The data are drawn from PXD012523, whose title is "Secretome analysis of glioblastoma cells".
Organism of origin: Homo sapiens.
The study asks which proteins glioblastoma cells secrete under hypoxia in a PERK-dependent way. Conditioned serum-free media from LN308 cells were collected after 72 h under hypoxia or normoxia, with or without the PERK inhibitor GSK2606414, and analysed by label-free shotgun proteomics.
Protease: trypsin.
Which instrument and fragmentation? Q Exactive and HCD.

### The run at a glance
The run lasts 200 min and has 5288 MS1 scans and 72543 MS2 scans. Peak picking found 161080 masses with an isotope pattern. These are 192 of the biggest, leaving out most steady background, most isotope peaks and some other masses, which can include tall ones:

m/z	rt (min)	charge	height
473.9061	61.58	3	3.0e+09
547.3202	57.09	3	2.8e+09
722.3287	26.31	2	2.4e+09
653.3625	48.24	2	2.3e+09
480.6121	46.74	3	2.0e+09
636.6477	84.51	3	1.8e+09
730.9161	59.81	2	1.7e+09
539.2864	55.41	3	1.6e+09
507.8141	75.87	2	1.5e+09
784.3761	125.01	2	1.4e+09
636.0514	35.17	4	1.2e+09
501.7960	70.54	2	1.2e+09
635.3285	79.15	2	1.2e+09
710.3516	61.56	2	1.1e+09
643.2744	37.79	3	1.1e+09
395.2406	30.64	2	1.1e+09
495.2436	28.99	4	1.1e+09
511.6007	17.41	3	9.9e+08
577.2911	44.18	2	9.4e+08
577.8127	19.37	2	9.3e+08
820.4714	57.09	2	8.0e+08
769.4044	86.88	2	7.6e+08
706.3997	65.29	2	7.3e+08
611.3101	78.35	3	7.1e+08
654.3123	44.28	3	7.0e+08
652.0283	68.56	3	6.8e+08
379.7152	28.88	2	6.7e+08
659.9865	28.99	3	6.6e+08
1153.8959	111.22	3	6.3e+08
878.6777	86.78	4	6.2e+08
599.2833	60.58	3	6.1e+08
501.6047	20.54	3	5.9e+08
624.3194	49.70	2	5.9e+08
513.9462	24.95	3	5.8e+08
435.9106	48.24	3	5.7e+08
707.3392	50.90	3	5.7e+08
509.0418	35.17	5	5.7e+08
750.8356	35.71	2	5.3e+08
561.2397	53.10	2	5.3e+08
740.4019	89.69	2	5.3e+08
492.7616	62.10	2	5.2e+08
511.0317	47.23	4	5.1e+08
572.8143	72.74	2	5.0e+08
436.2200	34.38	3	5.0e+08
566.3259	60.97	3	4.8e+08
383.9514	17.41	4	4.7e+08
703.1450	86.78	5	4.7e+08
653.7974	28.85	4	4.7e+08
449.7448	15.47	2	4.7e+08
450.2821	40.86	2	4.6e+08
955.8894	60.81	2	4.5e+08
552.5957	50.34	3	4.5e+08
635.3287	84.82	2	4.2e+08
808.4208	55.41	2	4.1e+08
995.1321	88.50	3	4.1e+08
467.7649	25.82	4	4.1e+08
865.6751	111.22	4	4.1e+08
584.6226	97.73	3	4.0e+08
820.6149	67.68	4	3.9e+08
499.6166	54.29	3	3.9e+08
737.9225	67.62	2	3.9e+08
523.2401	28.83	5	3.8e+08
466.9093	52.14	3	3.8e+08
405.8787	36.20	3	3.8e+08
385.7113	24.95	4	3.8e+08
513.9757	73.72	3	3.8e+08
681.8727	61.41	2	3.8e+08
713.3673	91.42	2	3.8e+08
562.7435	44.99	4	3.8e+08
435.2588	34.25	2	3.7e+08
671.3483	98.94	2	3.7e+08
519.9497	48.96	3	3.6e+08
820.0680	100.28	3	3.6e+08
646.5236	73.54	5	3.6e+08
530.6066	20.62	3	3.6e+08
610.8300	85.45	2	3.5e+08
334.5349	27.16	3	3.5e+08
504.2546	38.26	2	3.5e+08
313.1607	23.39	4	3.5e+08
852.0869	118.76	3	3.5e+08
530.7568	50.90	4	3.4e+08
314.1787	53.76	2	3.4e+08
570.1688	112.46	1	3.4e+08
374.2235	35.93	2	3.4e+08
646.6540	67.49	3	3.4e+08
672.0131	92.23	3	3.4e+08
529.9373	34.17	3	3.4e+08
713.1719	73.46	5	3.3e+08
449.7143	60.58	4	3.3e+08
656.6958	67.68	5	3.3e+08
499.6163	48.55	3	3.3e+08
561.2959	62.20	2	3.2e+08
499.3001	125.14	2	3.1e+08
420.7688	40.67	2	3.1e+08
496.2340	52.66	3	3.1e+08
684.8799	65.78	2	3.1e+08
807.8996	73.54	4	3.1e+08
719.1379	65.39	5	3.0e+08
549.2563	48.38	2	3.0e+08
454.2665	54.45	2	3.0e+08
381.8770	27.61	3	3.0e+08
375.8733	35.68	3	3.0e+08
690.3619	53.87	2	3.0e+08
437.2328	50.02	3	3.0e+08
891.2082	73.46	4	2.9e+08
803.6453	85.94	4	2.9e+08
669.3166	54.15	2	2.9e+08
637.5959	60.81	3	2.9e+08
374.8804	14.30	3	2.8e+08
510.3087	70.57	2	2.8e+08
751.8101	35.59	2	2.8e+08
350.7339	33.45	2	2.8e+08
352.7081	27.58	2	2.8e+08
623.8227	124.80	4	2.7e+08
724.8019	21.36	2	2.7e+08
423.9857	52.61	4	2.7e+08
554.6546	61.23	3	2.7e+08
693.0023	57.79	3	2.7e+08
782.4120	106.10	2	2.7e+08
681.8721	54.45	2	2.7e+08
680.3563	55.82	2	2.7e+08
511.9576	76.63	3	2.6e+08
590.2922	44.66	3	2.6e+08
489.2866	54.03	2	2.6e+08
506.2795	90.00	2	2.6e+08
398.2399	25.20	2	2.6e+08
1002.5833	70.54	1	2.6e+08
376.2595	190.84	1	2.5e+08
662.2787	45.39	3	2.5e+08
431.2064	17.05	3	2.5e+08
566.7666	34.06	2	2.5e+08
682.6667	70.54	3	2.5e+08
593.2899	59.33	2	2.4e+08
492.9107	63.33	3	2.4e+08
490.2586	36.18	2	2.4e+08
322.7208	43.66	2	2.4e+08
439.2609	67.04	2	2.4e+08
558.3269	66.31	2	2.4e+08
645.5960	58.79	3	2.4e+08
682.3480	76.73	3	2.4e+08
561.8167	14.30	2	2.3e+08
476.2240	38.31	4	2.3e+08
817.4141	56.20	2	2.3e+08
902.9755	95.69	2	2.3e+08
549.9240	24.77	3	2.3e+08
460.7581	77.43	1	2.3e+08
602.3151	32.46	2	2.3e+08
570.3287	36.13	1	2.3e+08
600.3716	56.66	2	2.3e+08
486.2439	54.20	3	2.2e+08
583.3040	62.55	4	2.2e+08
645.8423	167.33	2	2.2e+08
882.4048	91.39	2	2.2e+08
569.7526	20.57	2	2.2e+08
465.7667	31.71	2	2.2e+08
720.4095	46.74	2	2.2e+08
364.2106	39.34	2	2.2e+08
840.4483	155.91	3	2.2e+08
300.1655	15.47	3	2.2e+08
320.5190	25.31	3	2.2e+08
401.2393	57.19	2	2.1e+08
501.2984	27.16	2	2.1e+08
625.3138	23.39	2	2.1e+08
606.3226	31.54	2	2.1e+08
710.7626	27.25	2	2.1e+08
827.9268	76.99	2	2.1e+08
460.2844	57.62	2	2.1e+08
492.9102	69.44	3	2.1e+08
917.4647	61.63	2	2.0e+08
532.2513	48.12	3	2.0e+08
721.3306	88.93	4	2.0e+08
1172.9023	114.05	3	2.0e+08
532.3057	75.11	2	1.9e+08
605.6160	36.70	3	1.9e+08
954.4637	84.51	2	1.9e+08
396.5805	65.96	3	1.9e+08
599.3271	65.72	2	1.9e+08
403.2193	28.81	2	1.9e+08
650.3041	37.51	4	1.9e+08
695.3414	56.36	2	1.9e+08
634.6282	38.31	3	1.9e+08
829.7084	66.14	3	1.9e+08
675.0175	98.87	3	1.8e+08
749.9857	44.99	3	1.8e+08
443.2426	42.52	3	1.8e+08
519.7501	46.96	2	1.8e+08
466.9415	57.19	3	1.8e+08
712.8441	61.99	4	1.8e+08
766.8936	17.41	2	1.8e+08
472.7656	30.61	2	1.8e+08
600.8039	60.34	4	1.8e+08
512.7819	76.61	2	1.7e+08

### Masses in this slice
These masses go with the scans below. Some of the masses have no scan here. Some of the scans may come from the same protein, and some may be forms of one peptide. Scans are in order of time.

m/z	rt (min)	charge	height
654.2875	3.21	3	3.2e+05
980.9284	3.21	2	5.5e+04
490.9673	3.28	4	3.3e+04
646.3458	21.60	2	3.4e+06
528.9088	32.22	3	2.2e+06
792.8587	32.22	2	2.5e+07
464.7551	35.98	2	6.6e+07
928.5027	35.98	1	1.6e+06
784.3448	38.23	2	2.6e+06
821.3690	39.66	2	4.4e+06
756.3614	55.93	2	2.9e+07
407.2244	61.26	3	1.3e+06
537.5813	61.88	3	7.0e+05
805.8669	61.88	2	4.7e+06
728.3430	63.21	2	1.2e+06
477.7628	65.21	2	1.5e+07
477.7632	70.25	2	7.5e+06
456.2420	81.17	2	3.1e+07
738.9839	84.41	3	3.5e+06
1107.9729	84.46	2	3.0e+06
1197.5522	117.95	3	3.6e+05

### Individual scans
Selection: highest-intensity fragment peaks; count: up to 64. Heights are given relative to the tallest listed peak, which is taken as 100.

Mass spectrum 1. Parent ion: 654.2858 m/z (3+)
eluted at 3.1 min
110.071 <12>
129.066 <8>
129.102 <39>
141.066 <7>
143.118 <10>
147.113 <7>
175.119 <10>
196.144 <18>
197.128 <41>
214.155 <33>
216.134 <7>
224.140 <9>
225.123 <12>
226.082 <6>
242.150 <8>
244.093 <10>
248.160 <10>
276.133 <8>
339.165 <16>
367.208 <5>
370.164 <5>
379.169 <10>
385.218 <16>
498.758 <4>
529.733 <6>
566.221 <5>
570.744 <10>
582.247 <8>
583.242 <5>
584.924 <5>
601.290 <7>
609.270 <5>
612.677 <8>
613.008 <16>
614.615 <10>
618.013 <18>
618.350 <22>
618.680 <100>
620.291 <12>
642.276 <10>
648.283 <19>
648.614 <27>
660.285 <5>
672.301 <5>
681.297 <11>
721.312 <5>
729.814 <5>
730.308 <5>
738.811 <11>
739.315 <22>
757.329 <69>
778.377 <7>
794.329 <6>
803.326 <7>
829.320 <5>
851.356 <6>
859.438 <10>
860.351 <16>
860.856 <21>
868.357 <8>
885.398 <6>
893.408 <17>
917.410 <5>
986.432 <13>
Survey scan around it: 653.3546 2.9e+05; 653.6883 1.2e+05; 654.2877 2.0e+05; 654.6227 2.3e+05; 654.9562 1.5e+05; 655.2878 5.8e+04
ID: QLNEDC[+57.0215]SKTQPC[+57.0215]DHTK, probability 0.99
Interpreted peaks: y1 at 147.113, y2 at 248.160, y3 at 385.218, y5 at 660.285, y6 at 757.329, y6(2+) at 379.169, y7 at 885.398, y8 at 986.432, y10(2+) at 601.290, y11(2+) at 681.297, y12(2+) at 738.811, y13(2+) at 803.326, y14(2+) at 860.351, b2 at 242.150, y1-H2O at 129.102, y3-H2O at 367.208, y5-H2O at 642.276, y6-H2O at 739.315, y6-H2O(2+) at 370.164, y7-NH3 at 868.357, y11-H2O(2+) at 672.301, y12-H2O(2+) at 729.814, y12-NH3(2+) at 730.308, y13-H2O(2+) at 794.329, y14-H2O(2+) at 851.356, b2-H2O at 224.140, b2-NH3 at 225.123, b3-NH3 at 339.165, b5-H2O at 582.247, b5-NH3 at 583.242, b7-H2O at 829.320, b9-H2O(2+) at 529.733, a2 at 214.155, precursor-H2O(3+) at 648.283, precursor-NH3(3+) at 648.614, int. SK at 216.134, int. NE-H2O at 226.082, int. NE at 244.093, H immonium at 110.071, y14(2+) iso1 at 860.856

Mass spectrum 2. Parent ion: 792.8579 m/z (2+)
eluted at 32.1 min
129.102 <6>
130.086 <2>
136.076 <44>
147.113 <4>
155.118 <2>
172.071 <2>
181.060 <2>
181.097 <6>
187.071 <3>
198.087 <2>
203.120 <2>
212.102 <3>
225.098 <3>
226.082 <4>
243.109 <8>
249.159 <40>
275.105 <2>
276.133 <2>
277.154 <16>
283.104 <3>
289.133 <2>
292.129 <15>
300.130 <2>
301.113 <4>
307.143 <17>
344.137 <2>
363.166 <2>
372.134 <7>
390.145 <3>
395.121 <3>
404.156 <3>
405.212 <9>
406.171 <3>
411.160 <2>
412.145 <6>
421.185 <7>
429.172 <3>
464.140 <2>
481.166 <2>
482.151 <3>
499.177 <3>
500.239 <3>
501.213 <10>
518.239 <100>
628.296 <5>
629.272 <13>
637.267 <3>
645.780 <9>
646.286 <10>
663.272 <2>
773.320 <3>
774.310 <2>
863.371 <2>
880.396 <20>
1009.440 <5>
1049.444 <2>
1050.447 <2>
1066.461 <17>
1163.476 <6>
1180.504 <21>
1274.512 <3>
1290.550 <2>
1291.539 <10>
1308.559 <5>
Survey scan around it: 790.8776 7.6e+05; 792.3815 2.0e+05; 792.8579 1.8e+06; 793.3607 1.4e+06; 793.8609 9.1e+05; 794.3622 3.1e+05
ID: IYQNGESFQPNC[+57.0215]K, probability 0.99
Interpreted peaks: y1 at 147.113, y2 at 307.143, y3 at 421.185, y4 at 518.239, y7 at 880.396, y8 at 1009.440, y9 at 1066.461, y10 at 1180.504, y11 at 1308.559, b2 at 277.154, b3 at 405.212, y1-H2O at 129.102, y1-NH3 at 130.086, y2-H2O at 289.133, y3-NH3 at 404.156, y4-NH3 at 501.213, y5-NH3 at 629.272, y7-NH3 at 863.371, y10-NH3 at 1163.476, y11-H2O at 1290.550, y11-NH3 at 1291.539, y11-H2O(2+) at 645.780, b9-NH3 at 1050.447, a2 at 249.159, int. NG at 172.071, int. GE at 187.071, int. PN at 212.102, int. QN at 243.109, int. FQ at 276.133, int. NGE-H2O at 283.104, int. YQ at 292.129, int. QNG at 300.130, int. NGE at 301.113, int. SFQ at 363.166, int. PNC[+57.0215] at 372.134, int. YQN at 406.171, int. QNGE at 429.172, Y immonium at 136.076, y11-H2O(2+) iso1 at 646.286

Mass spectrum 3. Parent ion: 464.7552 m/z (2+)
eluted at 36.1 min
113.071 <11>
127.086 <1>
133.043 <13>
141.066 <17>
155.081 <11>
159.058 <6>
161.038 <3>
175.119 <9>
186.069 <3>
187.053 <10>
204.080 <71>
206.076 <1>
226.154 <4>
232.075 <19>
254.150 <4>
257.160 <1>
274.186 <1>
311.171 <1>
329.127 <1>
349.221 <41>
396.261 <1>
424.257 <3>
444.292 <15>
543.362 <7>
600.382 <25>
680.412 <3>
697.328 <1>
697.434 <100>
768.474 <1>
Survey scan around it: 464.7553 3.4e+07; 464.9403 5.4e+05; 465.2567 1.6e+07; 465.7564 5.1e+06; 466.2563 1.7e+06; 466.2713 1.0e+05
ID: C[+57.0215]APGVGLVR, probability 0.99
Interpreted peaks: y1 at 175.119, y2 at 274.186, y4 at 444.292, y5 at 543.362, y6 at 600.382, y7 at 697.434, y7(2+) at 349.221, y8 at 768.474, b2 at 232.075, b3 at 329.127, y2-NH3 at 257.160, y7-NH3 at 680.412, a1 at 133.043, a2 at 204.080, int. PG-CO at 127.086, int. PG at 155.081, int. PGV at 254.150, int. PGVG at 311.171, int. PGVGL at 424.257

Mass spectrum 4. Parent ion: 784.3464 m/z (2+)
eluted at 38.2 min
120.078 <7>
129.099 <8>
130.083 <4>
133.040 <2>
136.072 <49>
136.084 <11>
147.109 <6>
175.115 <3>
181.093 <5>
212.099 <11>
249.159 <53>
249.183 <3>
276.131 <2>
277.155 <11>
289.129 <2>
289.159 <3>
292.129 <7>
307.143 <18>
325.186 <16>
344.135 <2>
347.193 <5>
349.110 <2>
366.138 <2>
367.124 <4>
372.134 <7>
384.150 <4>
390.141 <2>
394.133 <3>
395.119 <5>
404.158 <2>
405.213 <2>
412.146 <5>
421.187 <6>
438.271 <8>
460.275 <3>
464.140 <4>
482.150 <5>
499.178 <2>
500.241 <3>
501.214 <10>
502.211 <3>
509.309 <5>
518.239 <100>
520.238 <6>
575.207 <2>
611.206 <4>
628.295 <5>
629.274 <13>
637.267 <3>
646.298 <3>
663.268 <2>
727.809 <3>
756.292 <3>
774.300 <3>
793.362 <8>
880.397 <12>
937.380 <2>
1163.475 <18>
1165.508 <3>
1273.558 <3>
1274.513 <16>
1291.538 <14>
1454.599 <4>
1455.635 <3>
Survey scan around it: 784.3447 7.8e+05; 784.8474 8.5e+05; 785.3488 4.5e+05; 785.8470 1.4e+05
Against scan 2, the neutral mass is about 17.02 Da lighter. Recurring here: scan 2's b2, b3, y2, y3, y4 and y7. Moved by the same mass: scan 2's y10 to 1163.475, y11 to 1291.538.
ID: IYQN[-17.0265]GESFQPNC[+57.0215]K, probability 0.70
Interpreted peaks: y2 at 307.143, y3 at 421.187, y4 at 518.239, y5 at 646.298, y6 at 793.362, y7 at 880.397, y10 at 1163.475, y11 at 1291.538, y12 at 1454.599, y12(2+) at 727.809, b2 at 277.155, b3 at 405.213, y3-NH3 at 404.158, y4-NH3 at 501.214, y5-NH3 at 629.274, y11-NH3 at 1274.513, y11-H2O(2+) at 637.267, a2 at 249.159, int. YQ at 292.129, int. PNC[+57.0215] at 372.134, int. QN[-17.0265]GE at 412.146

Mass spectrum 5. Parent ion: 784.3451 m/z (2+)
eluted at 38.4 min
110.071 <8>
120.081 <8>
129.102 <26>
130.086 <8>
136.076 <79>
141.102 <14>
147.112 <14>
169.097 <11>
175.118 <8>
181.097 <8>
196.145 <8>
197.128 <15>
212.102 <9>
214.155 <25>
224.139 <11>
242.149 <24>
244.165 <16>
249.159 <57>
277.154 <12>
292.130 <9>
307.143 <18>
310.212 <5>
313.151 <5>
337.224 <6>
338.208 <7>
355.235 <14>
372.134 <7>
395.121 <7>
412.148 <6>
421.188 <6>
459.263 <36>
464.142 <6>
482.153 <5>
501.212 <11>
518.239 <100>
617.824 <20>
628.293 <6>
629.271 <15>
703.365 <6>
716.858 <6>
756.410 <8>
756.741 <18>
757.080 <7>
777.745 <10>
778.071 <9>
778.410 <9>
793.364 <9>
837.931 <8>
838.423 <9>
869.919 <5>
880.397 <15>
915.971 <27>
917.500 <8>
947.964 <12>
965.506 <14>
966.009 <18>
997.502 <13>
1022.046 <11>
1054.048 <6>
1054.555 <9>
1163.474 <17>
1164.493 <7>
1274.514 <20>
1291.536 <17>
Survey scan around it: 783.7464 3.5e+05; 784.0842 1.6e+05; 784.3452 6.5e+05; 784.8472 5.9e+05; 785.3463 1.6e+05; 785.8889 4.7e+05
Compared with scan 2, this peptide measures about 17.03 Da lighter. Recurring here: scan 2's b2, y1, y2, y3, y4 and y7. Shifted by that mass: that scan's y10 to 1163.474, y11 to 1291.536.
ID: IYQN[-17.0265]GESFQPNC[+57.0215]K, probability 0.65
Interpreted peaks: y1 at 147.112, y2 at 307.143, y3 at 421.188, y4 at 518.239, y6 at 793.364, y7 at 880.397, y10 at 1163.474, y11 at 1291.536, b2 at 277.154, y1-H2O at 129.102, y1-NH3 at 130.086, y4-NH3 at 501.212, y5-NH3 at 629.271, y11-NH3 at 1274.514, a2 at 249.159, int. PN at 212.102, int. YQ at 292.130, int. PNC[+57.0215] at 372.134, int. QN[-17.0265]GE at 412.148, F immonium at 120.081, Y immonium at 136.076

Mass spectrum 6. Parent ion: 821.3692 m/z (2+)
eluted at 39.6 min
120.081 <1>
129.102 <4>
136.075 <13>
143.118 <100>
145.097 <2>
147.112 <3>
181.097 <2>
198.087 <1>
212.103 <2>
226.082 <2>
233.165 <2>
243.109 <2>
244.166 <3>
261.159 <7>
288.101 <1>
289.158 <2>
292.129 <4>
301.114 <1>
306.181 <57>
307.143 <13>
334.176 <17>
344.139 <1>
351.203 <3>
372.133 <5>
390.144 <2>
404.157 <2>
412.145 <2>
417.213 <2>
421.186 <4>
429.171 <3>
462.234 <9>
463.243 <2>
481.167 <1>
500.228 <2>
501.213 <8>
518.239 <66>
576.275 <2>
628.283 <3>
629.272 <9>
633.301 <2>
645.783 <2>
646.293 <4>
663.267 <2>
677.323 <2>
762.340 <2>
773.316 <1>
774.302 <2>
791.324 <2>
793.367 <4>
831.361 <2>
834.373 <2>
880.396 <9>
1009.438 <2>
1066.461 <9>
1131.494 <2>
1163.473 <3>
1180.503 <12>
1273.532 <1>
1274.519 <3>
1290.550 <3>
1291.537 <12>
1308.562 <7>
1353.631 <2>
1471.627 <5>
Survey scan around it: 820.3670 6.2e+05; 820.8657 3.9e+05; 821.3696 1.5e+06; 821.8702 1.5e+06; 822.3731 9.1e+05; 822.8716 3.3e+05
Relative to scan 2, the neutral mass is about 57.02 Da heavier. The peaks in common include scan 2's y2, y3, y4, y7, y8, y9, y10 and y11. Shifted by that mass: that scan's b2 to 334.176, b3 to 462.234.
ID: [+57.0215]-IYQNGESFQPNC[+57.0215]K, probability 0.85
Interpreted peaks: y1 at 147.112, y2 at 307.143, y3 at 421.186, y4 at 518.239, y5 at 646.293, y6 at 793.367, y7 at 880.396, y8 at 1009.438, y9 at 1066.461, y10 at 1180.503, y11 at 1308.562, y12 at 1471.627, b2 at 334.176, b3 at 462.234, b4 at 576.275, b5 at 633.301, b6 at 762.340, y1-H2O at 129.102, y3-NH3 at 404.157, y4-H2O at 500.228, y4-NH3 at 501.213, y5-NH3 at 629.272, y10-NH3 at 1163.473, y11-H2O at 1290.550, y11-NH3 at 1291.537, y11-H2O(2+) at 645.783, b7-H2O at 831.361, a1 at 143.118, a2 at 306.181, int. PN at 212.103, int. QN at 243.109, int. YQ at 292.129, int. NGE at 301.114, int. PNC[+57.0215] at 372.133, int. QNGE at 429.171, F immonium at 120.081, Y immonium at 136.075

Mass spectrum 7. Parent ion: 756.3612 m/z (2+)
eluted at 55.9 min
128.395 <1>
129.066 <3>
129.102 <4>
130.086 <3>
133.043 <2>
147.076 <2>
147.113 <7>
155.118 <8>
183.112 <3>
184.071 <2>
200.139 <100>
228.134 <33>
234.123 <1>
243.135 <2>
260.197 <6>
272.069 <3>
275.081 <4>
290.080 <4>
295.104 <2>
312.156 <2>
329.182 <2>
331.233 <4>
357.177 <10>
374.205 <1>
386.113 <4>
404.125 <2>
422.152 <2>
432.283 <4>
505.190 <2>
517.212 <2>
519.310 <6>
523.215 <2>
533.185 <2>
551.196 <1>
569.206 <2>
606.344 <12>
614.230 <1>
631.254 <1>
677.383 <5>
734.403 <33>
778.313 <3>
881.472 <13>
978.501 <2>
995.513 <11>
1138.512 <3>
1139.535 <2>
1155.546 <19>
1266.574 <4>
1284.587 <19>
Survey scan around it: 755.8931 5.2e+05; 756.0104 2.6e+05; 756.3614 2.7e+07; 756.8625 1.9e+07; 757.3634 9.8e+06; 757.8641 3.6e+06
ID: [+57.0215]-GLEC[+57.0215]NFGASSTALK, probability 0.65
Interpreted peaks: y1 at 147.113, y2 at 260.197, y3 at 331.233, y4 at 432.283, y5 at 519.310, y6 at 606.344, y7 at 677.383, y8 at 734.403, y9 at 881.472, y10 at 995.513, y11 at 1155.546, y12 at 1284.587, b2 at 228.134, b3 at 357.177, b4 at 517.212, b5 at 631.254, b6 at 778.313, y1-H2O at 129.102, y1-NH3 at 130.086, y11-NH3 at 1138.512, y12-H2O at 1266.574, a2 at 200.139, a3 at 329.182, int. GA at 129.066, int. LE at 243.135, int. EC[+57.0215]-H2O at 272.069, int. C[+57.0215]N at 275.081, int. EC[+57.0215] at 290.080, int. EC[+57.0215]N-H2O at 386.113, int. EC[+57.0215]N at 404.125, C(cam) immonium at 133.043

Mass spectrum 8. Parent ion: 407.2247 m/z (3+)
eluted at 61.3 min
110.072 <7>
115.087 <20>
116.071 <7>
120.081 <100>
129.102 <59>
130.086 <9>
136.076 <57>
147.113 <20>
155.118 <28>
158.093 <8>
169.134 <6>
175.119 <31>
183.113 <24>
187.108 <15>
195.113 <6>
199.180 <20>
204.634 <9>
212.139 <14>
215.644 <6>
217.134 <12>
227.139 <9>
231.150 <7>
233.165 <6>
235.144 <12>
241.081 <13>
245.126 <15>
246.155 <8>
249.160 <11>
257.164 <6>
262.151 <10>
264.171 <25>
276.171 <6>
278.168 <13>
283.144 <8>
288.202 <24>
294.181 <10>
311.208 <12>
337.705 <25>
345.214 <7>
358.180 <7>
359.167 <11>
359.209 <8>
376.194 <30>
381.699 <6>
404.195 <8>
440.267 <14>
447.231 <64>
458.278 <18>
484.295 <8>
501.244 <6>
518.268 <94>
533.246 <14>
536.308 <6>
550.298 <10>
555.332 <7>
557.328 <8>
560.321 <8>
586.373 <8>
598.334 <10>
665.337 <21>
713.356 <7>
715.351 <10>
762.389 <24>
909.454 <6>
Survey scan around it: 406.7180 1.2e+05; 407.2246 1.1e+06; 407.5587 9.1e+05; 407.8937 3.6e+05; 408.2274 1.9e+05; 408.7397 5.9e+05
ID: [+26.0157]-VGKFPFAANSR, probability 0.90
Interpreted peaks: y1 at 175.119, y2 at 262.151, y3 at 376.194, y4 at 447.231, y5 at 518.268, y6 at 665.337, y7 at 762.389, y7(2+) at 381.699, y8 at 909.454, b2 at 183.113, b3 at 311.208, b4 at 458.278, b5 at 555.332, b5(2+) at 278.168, y1-NH3 at 158.093, y2-NH3 at 245.126, y3-H2O at 358.180, y3-NH3 at 359.167, y5-NH3 at 501.244, b3-NH3 at 294.181, b4-H2O at 440.267, a2 at 155.118, int. KF at 276.171, int. FAAN at 404.195, F immonium at 120.081

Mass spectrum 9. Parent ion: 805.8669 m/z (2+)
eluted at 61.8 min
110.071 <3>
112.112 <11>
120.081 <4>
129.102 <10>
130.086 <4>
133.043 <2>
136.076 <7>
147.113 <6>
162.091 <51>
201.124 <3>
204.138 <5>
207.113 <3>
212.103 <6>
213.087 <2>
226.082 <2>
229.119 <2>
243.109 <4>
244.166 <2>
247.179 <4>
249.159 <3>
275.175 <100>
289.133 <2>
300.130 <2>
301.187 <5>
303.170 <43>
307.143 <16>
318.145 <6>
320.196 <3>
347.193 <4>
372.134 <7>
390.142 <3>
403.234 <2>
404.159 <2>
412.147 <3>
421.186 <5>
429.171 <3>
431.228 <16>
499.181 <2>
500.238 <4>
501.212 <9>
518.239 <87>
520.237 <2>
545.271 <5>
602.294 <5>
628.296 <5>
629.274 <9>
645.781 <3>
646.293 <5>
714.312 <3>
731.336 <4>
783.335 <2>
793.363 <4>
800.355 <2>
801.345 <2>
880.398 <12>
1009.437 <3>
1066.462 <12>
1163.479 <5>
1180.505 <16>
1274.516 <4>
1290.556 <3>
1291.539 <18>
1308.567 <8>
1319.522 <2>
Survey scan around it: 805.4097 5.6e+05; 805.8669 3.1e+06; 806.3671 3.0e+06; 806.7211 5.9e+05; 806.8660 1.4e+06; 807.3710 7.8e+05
Compared with scan 2, the neutral mass is about 26.02 Da heavier. The peaks in common include that scan's y2, y3, y4, y7, y8, y9, y10 and y11. Moved by the same mass: scan 2's b2 to 303.170, b3 to 431.228.
ID: [+26.0157]-IYQNGESFQPNC[+57.0215]K, probability 0.85
Interpreted peaks: y1 at 147.113, y2 at 307.143, y3 at 421.186, y4 at 518.239, y5 at 646.293, y6 at 793.363, y7 at 880.398, y8 at 1009.437, y9 at 1066.462, y10 at 1180.505, y11 at 1308.567, b2 at 303.170, b3 at 431.228, b4 at 545.271, b5 at 602.294, b6 at 731.336, y1-H2O at 129.102, y1-NH3 at 130.086, y2-H2O at 289.133, y3-NH3 at 404.159, y4-NH3 at 501.212, y5-NH3 at 629.274, y10-NH3 at 1163.479, y11-H2O at 1290.556, y11-NH3 at 1291.539, y11-H2O(2+) at 645.781, b6-NH3 at 714.312, b7-H2O at 800.355, b7-NH3 at 801.345, a1 at 112.112, a2 at 275.175, a3 at 403.234, int. PN at 212.103, int. QN at 243.109, int. QNG at 300.130, int. PNC[+57.0215] at 372.134, int. QNGE at 429.171, F immonium at 120.081, C(cam) immonium at 133.043, Y immonium at 136.076

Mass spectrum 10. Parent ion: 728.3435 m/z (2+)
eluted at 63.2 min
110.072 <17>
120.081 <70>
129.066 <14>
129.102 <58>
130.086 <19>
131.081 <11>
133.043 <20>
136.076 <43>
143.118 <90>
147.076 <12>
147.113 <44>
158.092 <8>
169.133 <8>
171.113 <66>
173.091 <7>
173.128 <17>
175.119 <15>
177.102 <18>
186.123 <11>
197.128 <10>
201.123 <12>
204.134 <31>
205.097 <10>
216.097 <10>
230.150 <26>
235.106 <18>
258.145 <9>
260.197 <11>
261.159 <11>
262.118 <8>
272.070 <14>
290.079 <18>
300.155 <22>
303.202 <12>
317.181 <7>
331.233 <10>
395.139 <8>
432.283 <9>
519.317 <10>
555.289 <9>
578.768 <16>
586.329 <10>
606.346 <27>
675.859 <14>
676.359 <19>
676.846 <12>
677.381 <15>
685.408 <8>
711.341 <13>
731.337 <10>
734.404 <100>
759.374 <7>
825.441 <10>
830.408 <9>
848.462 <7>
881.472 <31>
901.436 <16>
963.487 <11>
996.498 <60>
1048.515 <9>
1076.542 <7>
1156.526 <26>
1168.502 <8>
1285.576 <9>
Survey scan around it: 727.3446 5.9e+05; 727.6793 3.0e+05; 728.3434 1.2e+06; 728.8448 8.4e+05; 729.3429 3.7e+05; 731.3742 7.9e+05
ID: GLEC[+57.0215]N[+0.9840]FGASSTALK, probability 0.99
Interpreted peaks: y1 at 147.113, y2 at 260.197, y3 at 331.233, y4 at 432.283, y5 at 519.317, y6 at 606.346, y7 at 677.381, y8 at 734.404, y9 at 881.472, y10 at 996.498, y11 at 1156.526, y11(2+) at 578.768, y12 at 1285.576, b2 at 171.113, b3 at 300.155, y1-H2O at 129.102, y1-NH3 at 130.086, a2 at 143.118, int. GA at 129.066, int. TA at 173.091, int. FG-CO at 177.102, int. FG at 205.097, int. GAS at 216.097, int. EC[+57.0215]-H2O at 272.070, int. EC[+57.0215] at 290.079, F immonium at 120.081, C(cam) immonium at 133.043

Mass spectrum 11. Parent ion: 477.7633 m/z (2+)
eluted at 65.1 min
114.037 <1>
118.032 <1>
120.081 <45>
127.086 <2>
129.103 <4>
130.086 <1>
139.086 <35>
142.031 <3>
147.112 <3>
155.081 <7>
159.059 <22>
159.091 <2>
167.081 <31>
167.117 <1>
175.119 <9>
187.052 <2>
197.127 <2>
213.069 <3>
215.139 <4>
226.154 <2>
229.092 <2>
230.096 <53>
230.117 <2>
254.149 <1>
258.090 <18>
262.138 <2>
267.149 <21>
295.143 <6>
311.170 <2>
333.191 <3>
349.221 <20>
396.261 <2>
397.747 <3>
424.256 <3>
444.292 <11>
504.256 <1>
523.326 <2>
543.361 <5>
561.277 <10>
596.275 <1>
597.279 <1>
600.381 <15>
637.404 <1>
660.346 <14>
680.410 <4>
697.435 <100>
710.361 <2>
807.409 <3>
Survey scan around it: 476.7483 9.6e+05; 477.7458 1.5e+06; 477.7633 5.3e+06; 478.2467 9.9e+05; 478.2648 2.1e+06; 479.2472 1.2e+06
Relative to scan 3, this peptide measures about 26.02 Da heavier. Shared peaks include scan 3's y1, y4, y5, y6, y7 and y7(2+). Shifted by that mass: that scan's b2 to 258.090.
ID: [+26.0157]-C[+57.0215]APGVGLVR, probability 0.85
Interpreted peaks: y1 at 175.119, y4 at 444.292, y5 at 543.361, y6 at 600.381, y7 at 697.435, y7(2+) at 349.221, b1 at 187.052, b2 at 258.090, y7-NH3 at 680.410, a1 at 159.059, a2 at 230.096, int. PG-CO at 127.086, int. PG at 155.081, int. PGV at 254.149, int. PGVG at 311.170, int. PGVGL at 424.256, int. PGVGLV at 523.326

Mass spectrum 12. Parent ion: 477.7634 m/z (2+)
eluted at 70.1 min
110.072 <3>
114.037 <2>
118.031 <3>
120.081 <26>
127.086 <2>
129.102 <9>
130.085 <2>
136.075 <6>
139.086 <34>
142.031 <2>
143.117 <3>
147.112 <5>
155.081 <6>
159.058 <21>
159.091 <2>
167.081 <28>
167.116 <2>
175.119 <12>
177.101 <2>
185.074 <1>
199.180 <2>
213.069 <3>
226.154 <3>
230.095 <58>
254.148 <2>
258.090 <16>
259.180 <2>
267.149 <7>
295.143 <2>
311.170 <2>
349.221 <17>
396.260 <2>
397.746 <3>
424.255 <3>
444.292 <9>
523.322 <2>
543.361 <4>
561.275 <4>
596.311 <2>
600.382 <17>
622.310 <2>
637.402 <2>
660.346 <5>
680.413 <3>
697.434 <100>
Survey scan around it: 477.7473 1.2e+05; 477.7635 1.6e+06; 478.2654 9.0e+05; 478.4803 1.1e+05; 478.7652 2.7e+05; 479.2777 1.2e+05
Same precursor as scan 11, but 5 min later. The peaks in common include that scan's b2, y1, y4, y5, y6, y7 and y7(2+).
ID: [+26.0157]-C[+57.0215]APGVGLVR, probability 0.80
Interpreted peaks: y1 at 175.119, y4 at 444.292, y5 at 543.361, y6 at 600.382, y7 at 697.434, y7(2+) at 349.221, b2 at 258.090, y7-NH3 at 680.413, a1 at 159.058, a2 at 230.095, int. PG-CO at 127.086, int. PG at 155.081, int. PGV at 254.148, int. PGVG at 311.170, int. PGVGL at 424.255, int. PGVGLV at 523.322

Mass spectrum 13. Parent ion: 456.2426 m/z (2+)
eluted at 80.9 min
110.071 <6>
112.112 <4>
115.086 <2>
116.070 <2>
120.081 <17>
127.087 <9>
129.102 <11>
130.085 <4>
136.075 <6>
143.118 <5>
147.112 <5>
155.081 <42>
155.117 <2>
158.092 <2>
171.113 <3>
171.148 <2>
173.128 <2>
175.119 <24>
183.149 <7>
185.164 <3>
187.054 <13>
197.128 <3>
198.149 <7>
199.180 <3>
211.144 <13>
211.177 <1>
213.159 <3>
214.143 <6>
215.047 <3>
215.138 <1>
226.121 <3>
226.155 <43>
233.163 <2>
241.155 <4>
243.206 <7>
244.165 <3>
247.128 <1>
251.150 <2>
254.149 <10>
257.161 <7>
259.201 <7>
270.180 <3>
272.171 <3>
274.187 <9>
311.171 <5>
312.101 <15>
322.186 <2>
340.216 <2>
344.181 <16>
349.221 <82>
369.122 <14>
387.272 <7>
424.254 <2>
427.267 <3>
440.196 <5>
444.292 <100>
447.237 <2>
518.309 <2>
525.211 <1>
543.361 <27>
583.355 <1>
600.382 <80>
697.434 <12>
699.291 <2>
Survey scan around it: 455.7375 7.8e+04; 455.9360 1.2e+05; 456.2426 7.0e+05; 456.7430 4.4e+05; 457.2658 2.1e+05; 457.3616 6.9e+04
Against scan 3, this peptide measures about 17.03 Da lighter. Recurring here: scan 3's y1, y2, y4, y5, y6, y7 and y7(2+). Shifted by that mass: scan 3's b2 to 215.047, b3 to 312.101.
ID: C[+39.9949]APGVGLVR, probability 0.75
Interpreted peaks: y1 at 175.119, y2 at 274.187, y3 at 387.272, y4 at 444.292, y5 at 543.361, y6 at 600.382, y7 at 697.434, y7(2+) at 349.221, b2 at 215.047, b3 at 312.101, b4 at 369.122, b6 at 525.211, y1-NH3 at 158.092, y2-NH3 at 257.161, y4-NH3 at 427.267, y6-NH3 at 583.355, a2 at 187.054, precursor-H2O(2+) at 447.237, int. PG-CO at 127.087, int. GL-CO at 143.118, int. PG at 155.081, int. GL at 171.113, int. LV-CO at 185.164, int. LV at 213.159, int. PGV at 254.149, int. VGL at 270.180, int. PGVG at 311.171, int. PGVGL at 424.254

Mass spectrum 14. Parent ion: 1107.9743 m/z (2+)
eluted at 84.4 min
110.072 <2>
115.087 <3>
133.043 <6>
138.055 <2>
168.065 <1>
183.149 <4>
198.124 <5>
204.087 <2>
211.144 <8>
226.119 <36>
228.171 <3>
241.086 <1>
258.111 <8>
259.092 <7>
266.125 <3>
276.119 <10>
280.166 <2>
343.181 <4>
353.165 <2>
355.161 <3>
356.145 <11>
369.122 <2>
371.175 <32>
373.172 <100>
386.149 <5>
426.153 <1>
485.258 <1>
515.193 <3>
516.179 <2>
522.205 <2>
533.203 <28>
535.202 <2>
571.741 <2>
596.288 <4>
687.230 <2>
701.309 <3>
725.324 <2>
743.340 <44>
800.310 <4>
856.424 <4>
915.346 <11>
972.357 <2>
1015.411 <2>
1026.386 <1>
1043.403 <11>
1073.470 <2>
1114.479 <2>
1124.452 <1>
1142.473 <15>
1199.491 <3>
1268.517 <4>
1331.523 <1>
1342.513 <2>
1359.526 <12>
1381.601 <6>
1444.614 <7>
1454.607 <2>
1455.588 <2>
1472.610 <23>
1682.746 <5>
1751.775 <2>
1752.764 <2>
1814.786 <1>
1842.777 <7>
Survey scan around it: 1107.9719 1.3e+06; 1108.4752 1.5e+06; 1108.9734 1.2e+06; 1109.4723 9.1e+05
ID: HQC[+57.0215]TC[+57.0215]IDGAVGC[+57.0215]IPLC[+57.0215]PQE, probability 0.99
Interpreted peaks: y2 at 276.119, y3 at 373.172, y4 at 533.203, y6 at 743.340, y7 at 856.424, y9 at 1073.470, b2 at 266.125, b3 at 426.153, b5 at 687.230, b6 at 800.310, b7 at 915.346, b9 at 1043.403, b9(2+) at 522.205, b10 at 1142.473, b10(2+) at 571.741, b11 at 1199.491, b12 at 1359.526, b13 at 1472.610, b15 at 1682.746, b16 at 1842.777, y2-H2O at 258.111, y2-NH3 at 259.092, y3-H2O at 355.161, y3-NH3 at 356.145, y4-H2O at 515.193, y4-NH3 at 516.179, y6-H2O at 725.324, b9-NH3 at 1026.386, b10-H2O at 1124.452, b13-H2O at 1454.607, b13-NH3 at 1455.588, a9 at 1015.411, a10 at 1114.479, a12 at 1331.523, a13 at 1444.614, a16 at 1814.786, int. IP-CO at 183.149, int. PQ-CO at 198.124, int. IP at 211.144, int. PQ at 226.119, int. C[+57.0215]IP at 371.175, int. C[+57.0215]PQ at 386.149, int. C[+57.0215]TC[+57.0215]I at 535.202, int. PLC[+57.0215]PQ at 596.288, H immonium at 110.072, C(cam) immonium at 133.043

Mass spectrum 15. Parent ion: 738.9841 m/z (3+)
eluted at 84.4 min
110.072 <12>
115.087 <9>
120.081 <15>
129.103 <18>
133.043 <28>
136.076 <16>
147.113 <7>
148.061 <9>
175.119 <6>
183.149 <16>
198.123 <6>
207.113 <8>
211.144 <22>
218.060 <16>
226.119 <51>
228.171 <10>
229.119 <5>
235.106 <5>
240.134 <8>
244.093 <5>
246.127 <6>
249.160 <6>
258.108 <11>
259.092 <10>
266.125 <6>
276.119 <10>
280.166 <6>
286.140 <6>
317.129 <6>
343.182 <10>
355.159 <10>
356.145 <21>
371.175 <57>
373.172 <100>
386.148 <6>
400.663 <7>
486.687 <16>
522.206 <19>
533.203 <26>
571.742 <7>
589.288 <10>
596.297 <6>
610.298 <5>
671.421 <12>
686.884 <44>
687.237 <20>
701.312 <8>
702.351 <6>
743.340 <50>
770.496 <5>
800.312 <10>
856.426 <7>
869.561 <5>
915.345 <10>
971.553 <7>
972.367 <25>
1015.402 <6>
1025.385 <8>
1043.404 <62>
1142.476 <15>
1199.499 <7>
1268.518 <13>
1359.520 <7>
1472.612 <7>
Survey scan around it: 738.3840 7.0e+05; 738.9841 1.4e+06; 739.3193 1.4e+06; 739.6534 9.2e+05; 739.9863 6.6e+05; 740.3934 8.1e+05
The same neutral mass as scan 14, in a different charge state and at about the same time. The peaks in common include that scan's b11, b12, b13, y2, y3, y4, y6 and y7.
ID: HQC[+57.0215]TC[+57.0215]IDGAVGC[+57.0215]IPLC[+57.0215]PQE, probability 0.99
Interpreted peaks: y1 at 148.061, y2 at 276.119, y3 at 373.172, y4 at 533.203, y6 at 743.340, y7 at 856.426, b2 at 266.125, b5 at 687.237, b6 at 800.312, b6(2+) at 400.663, b7 at 915.345, b8 at 972.367, b8(2+) at 486.687, b9 at 1043.404, b9(2+) at 522.206, b10 at 1142.476, b10(2+) at 571.742, b11 at 1199.499, b12 at 1359.520, b13 at 1472.612, y2-H2O at 258.108, y2-NH3 at 259.092, y3-H2O at 355.159, y3-NH3 at 356.145, b9-H2O at 1025.385, int. IP-CO at 183.149, int. PQ-CO at 198.123, int. IP at 211.144, int. GC[+57.0215] at 218.060, int. PQ at 226.119, int. ID at 229.119, int. DGA at 244.093, int. IDG at 286.140, int. VGC[+57.0215] at 317.129, int. C[+57.0215]IP at 371.175, int. C[+57.0215]PQ at 386.148, H immonium at 110.072, C(cam) immonium at 133.043

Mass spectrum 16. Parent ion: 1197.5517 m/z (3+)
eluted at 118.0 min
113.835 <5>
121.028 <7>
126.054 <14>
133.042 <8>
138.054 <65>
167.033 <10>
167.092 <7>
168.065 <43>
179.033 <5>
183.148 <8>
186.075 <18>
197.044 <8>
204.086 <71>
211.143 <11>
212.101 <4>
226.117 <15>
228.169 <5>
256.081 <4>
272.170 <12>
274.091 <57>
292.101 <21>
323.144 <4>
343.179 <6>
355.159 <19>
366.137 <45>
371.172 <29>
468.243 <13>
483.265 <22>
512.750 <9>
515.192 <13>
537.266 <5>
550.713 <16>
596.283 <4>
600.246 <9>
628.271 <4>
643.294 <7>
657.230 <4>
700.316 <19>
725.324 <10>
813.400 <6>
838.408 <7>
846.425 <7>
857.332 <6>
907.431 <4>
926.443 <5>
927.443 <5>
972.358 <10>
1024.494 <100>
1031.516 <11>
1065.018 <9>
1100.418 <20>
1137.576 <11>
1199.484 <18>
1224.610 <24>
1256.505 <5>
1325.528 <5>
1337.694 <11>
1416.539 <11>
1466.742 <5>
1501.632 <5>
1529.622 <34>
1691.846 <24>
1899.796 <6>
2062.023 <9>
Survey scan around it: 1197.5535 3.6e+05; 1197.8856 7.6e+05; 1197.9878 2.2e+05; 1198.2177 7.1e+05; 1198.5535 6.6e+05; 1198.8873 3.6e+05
ID: H[+57.0215]QC[+57.0215]TC[+57.0215]IDGAVGC[+57.0215]IPLC[+57.0215]PQELSLPNLGC[+57.0215]PNPR, probability 0.60; alternatively [+57.0215]-HQC[+57.0215]TC[+57.0215]IDGAVGC[+57.0215]IPLC[+57.0215]PQELSLPNLGC[+57.0215]PNPR, probability 0.10
Interpreted peaks (best match): y2 at 272.170, y4 at 483.265, y5 at 643.294, y6 at 700.316, y7 at 813.400, y8 at 927.443, y9 at 1024.494, y9(2+) at 512.750, y10 at 1137.576, y11 at 1224.610, y12 at 1337.694, y13 at 1466.742, y15 at 1691.846, y15(2+) at 846.425, y16(2+) at 926.443, y18 at 2062.023, y18(2+) at 1031.516, b2 at 323.144, b6 at 857.332, b7 at 972.358, b8(2+) at 515.192, b9 at 1100.418, b9(2+) at 550.713, b10 at 1199.484, b10(2+) at 600.246, b11 at 1256.505, b12 at 1416.539, b13 at 1529.622, b16 at 1899.796, a1 at 167.092, a13 at 1501.632, int. IP-CO at 183.148, int. IP at 211.143, int. PN at 212.101, int. PQ at 226.117, int. PQE at 355.159, int. C[+57.0215]IP at 371.172, int. PQEL at 468.243, int. PLC[+57.0215]PQ at 596.283, int. PLC[+57.0215]PQE at 725.324, C(cam) immonium at 133.042

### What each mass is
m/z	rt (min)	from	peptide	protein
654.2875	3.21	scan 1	QLNEDC[+57.0215]SKTQPC[+57.0215]DHTK	CCN1
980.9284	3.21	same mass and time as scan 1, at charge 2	QLNEDC[+57.0215]SKTQPC[+57.0215]DHTK	CCN1
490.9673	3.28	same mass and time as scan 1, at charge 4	QLNEDC[+57.0215]SKTQPC[+57.0215]DHTK	CCN1
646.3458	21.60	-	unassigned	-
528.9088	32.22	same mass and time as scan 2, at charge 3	IYQNGESFQPNC[+57.0215]K	CCN1
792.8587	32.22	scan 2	IYQNGESFQPNC[+57.0215]K	CCN1
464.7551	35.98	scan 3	C[+57.0215]APGVGLVR	CCN1
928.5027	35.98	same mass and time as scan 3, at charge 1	C[+57.0215]APGVGLVR	CCN1
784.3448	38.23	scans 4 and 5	IYQN[-17.0265]GESFQPNC[+57.0215]K (uncertain)	CCN1, if the peptide is right
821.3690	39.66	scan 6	[+57.0215]-IYQNGESFQPNC[+57.0215]K	CCN1
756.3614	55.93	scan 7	[+57.0215]-GLEC[+57.0215]NFGASSTALK (uncertain)	CCN1, if the peptide is right
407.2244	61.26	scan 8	[+26.0157]-VGKFPFAANSR	DLD
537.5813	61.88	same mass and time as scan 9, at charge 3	[+26.0157]-IYQNGESFQPNC[+57.0215]K	CCN1
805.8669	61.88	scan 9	[+26.0157]-IYQNGESFQPNC[+57.0215]K	CCN1
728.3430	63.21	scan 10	GLEC[+57.0215]N[+0.9840]FGASSTALK	CCN1
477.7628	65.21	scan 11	[+26.0157]-C[+57.0215]APGVGLVR	CCN1
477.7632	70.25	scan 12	[+26.0157]-C[+57.0215]APGVGLVR (uncertain)	CCN1, if the peptide is right
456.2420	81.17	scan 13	C[+39.9949]APGVGLVR (uncertain)	CCN1, if the peptide is right
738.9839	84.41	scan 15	HQC[+57.0215]TC[+57.0215]IDGAVGC[+57.0215]IPLC[+57.0215]PQE	CCN1
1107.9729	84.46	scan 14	HQC[+57.0215]TC[+57.0215]IDGAVGC[+57.0215]IPLC[+57.0215]PQE	CCN1
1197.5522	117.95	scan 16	H[+57.0215]QC[+57.0215]TC[+57.0215]IDGAVGC[+57.0215]IPLC[+57.0215]PQELSLPNLGC[+57.0215]PNPR (uncertain)	CCN1, if the peptide is right

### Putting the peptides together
- Scans 1, 2, 3, 6, 9, 10, 11, 14 and 15: 5 peptides of CCN family member 1 (CCN1, O00622). These scans cover residues 39-47, 59-88 and 106-137 of its 381 residues. Scans 4, 5, 7, 12, 13 and 16 may belong here too.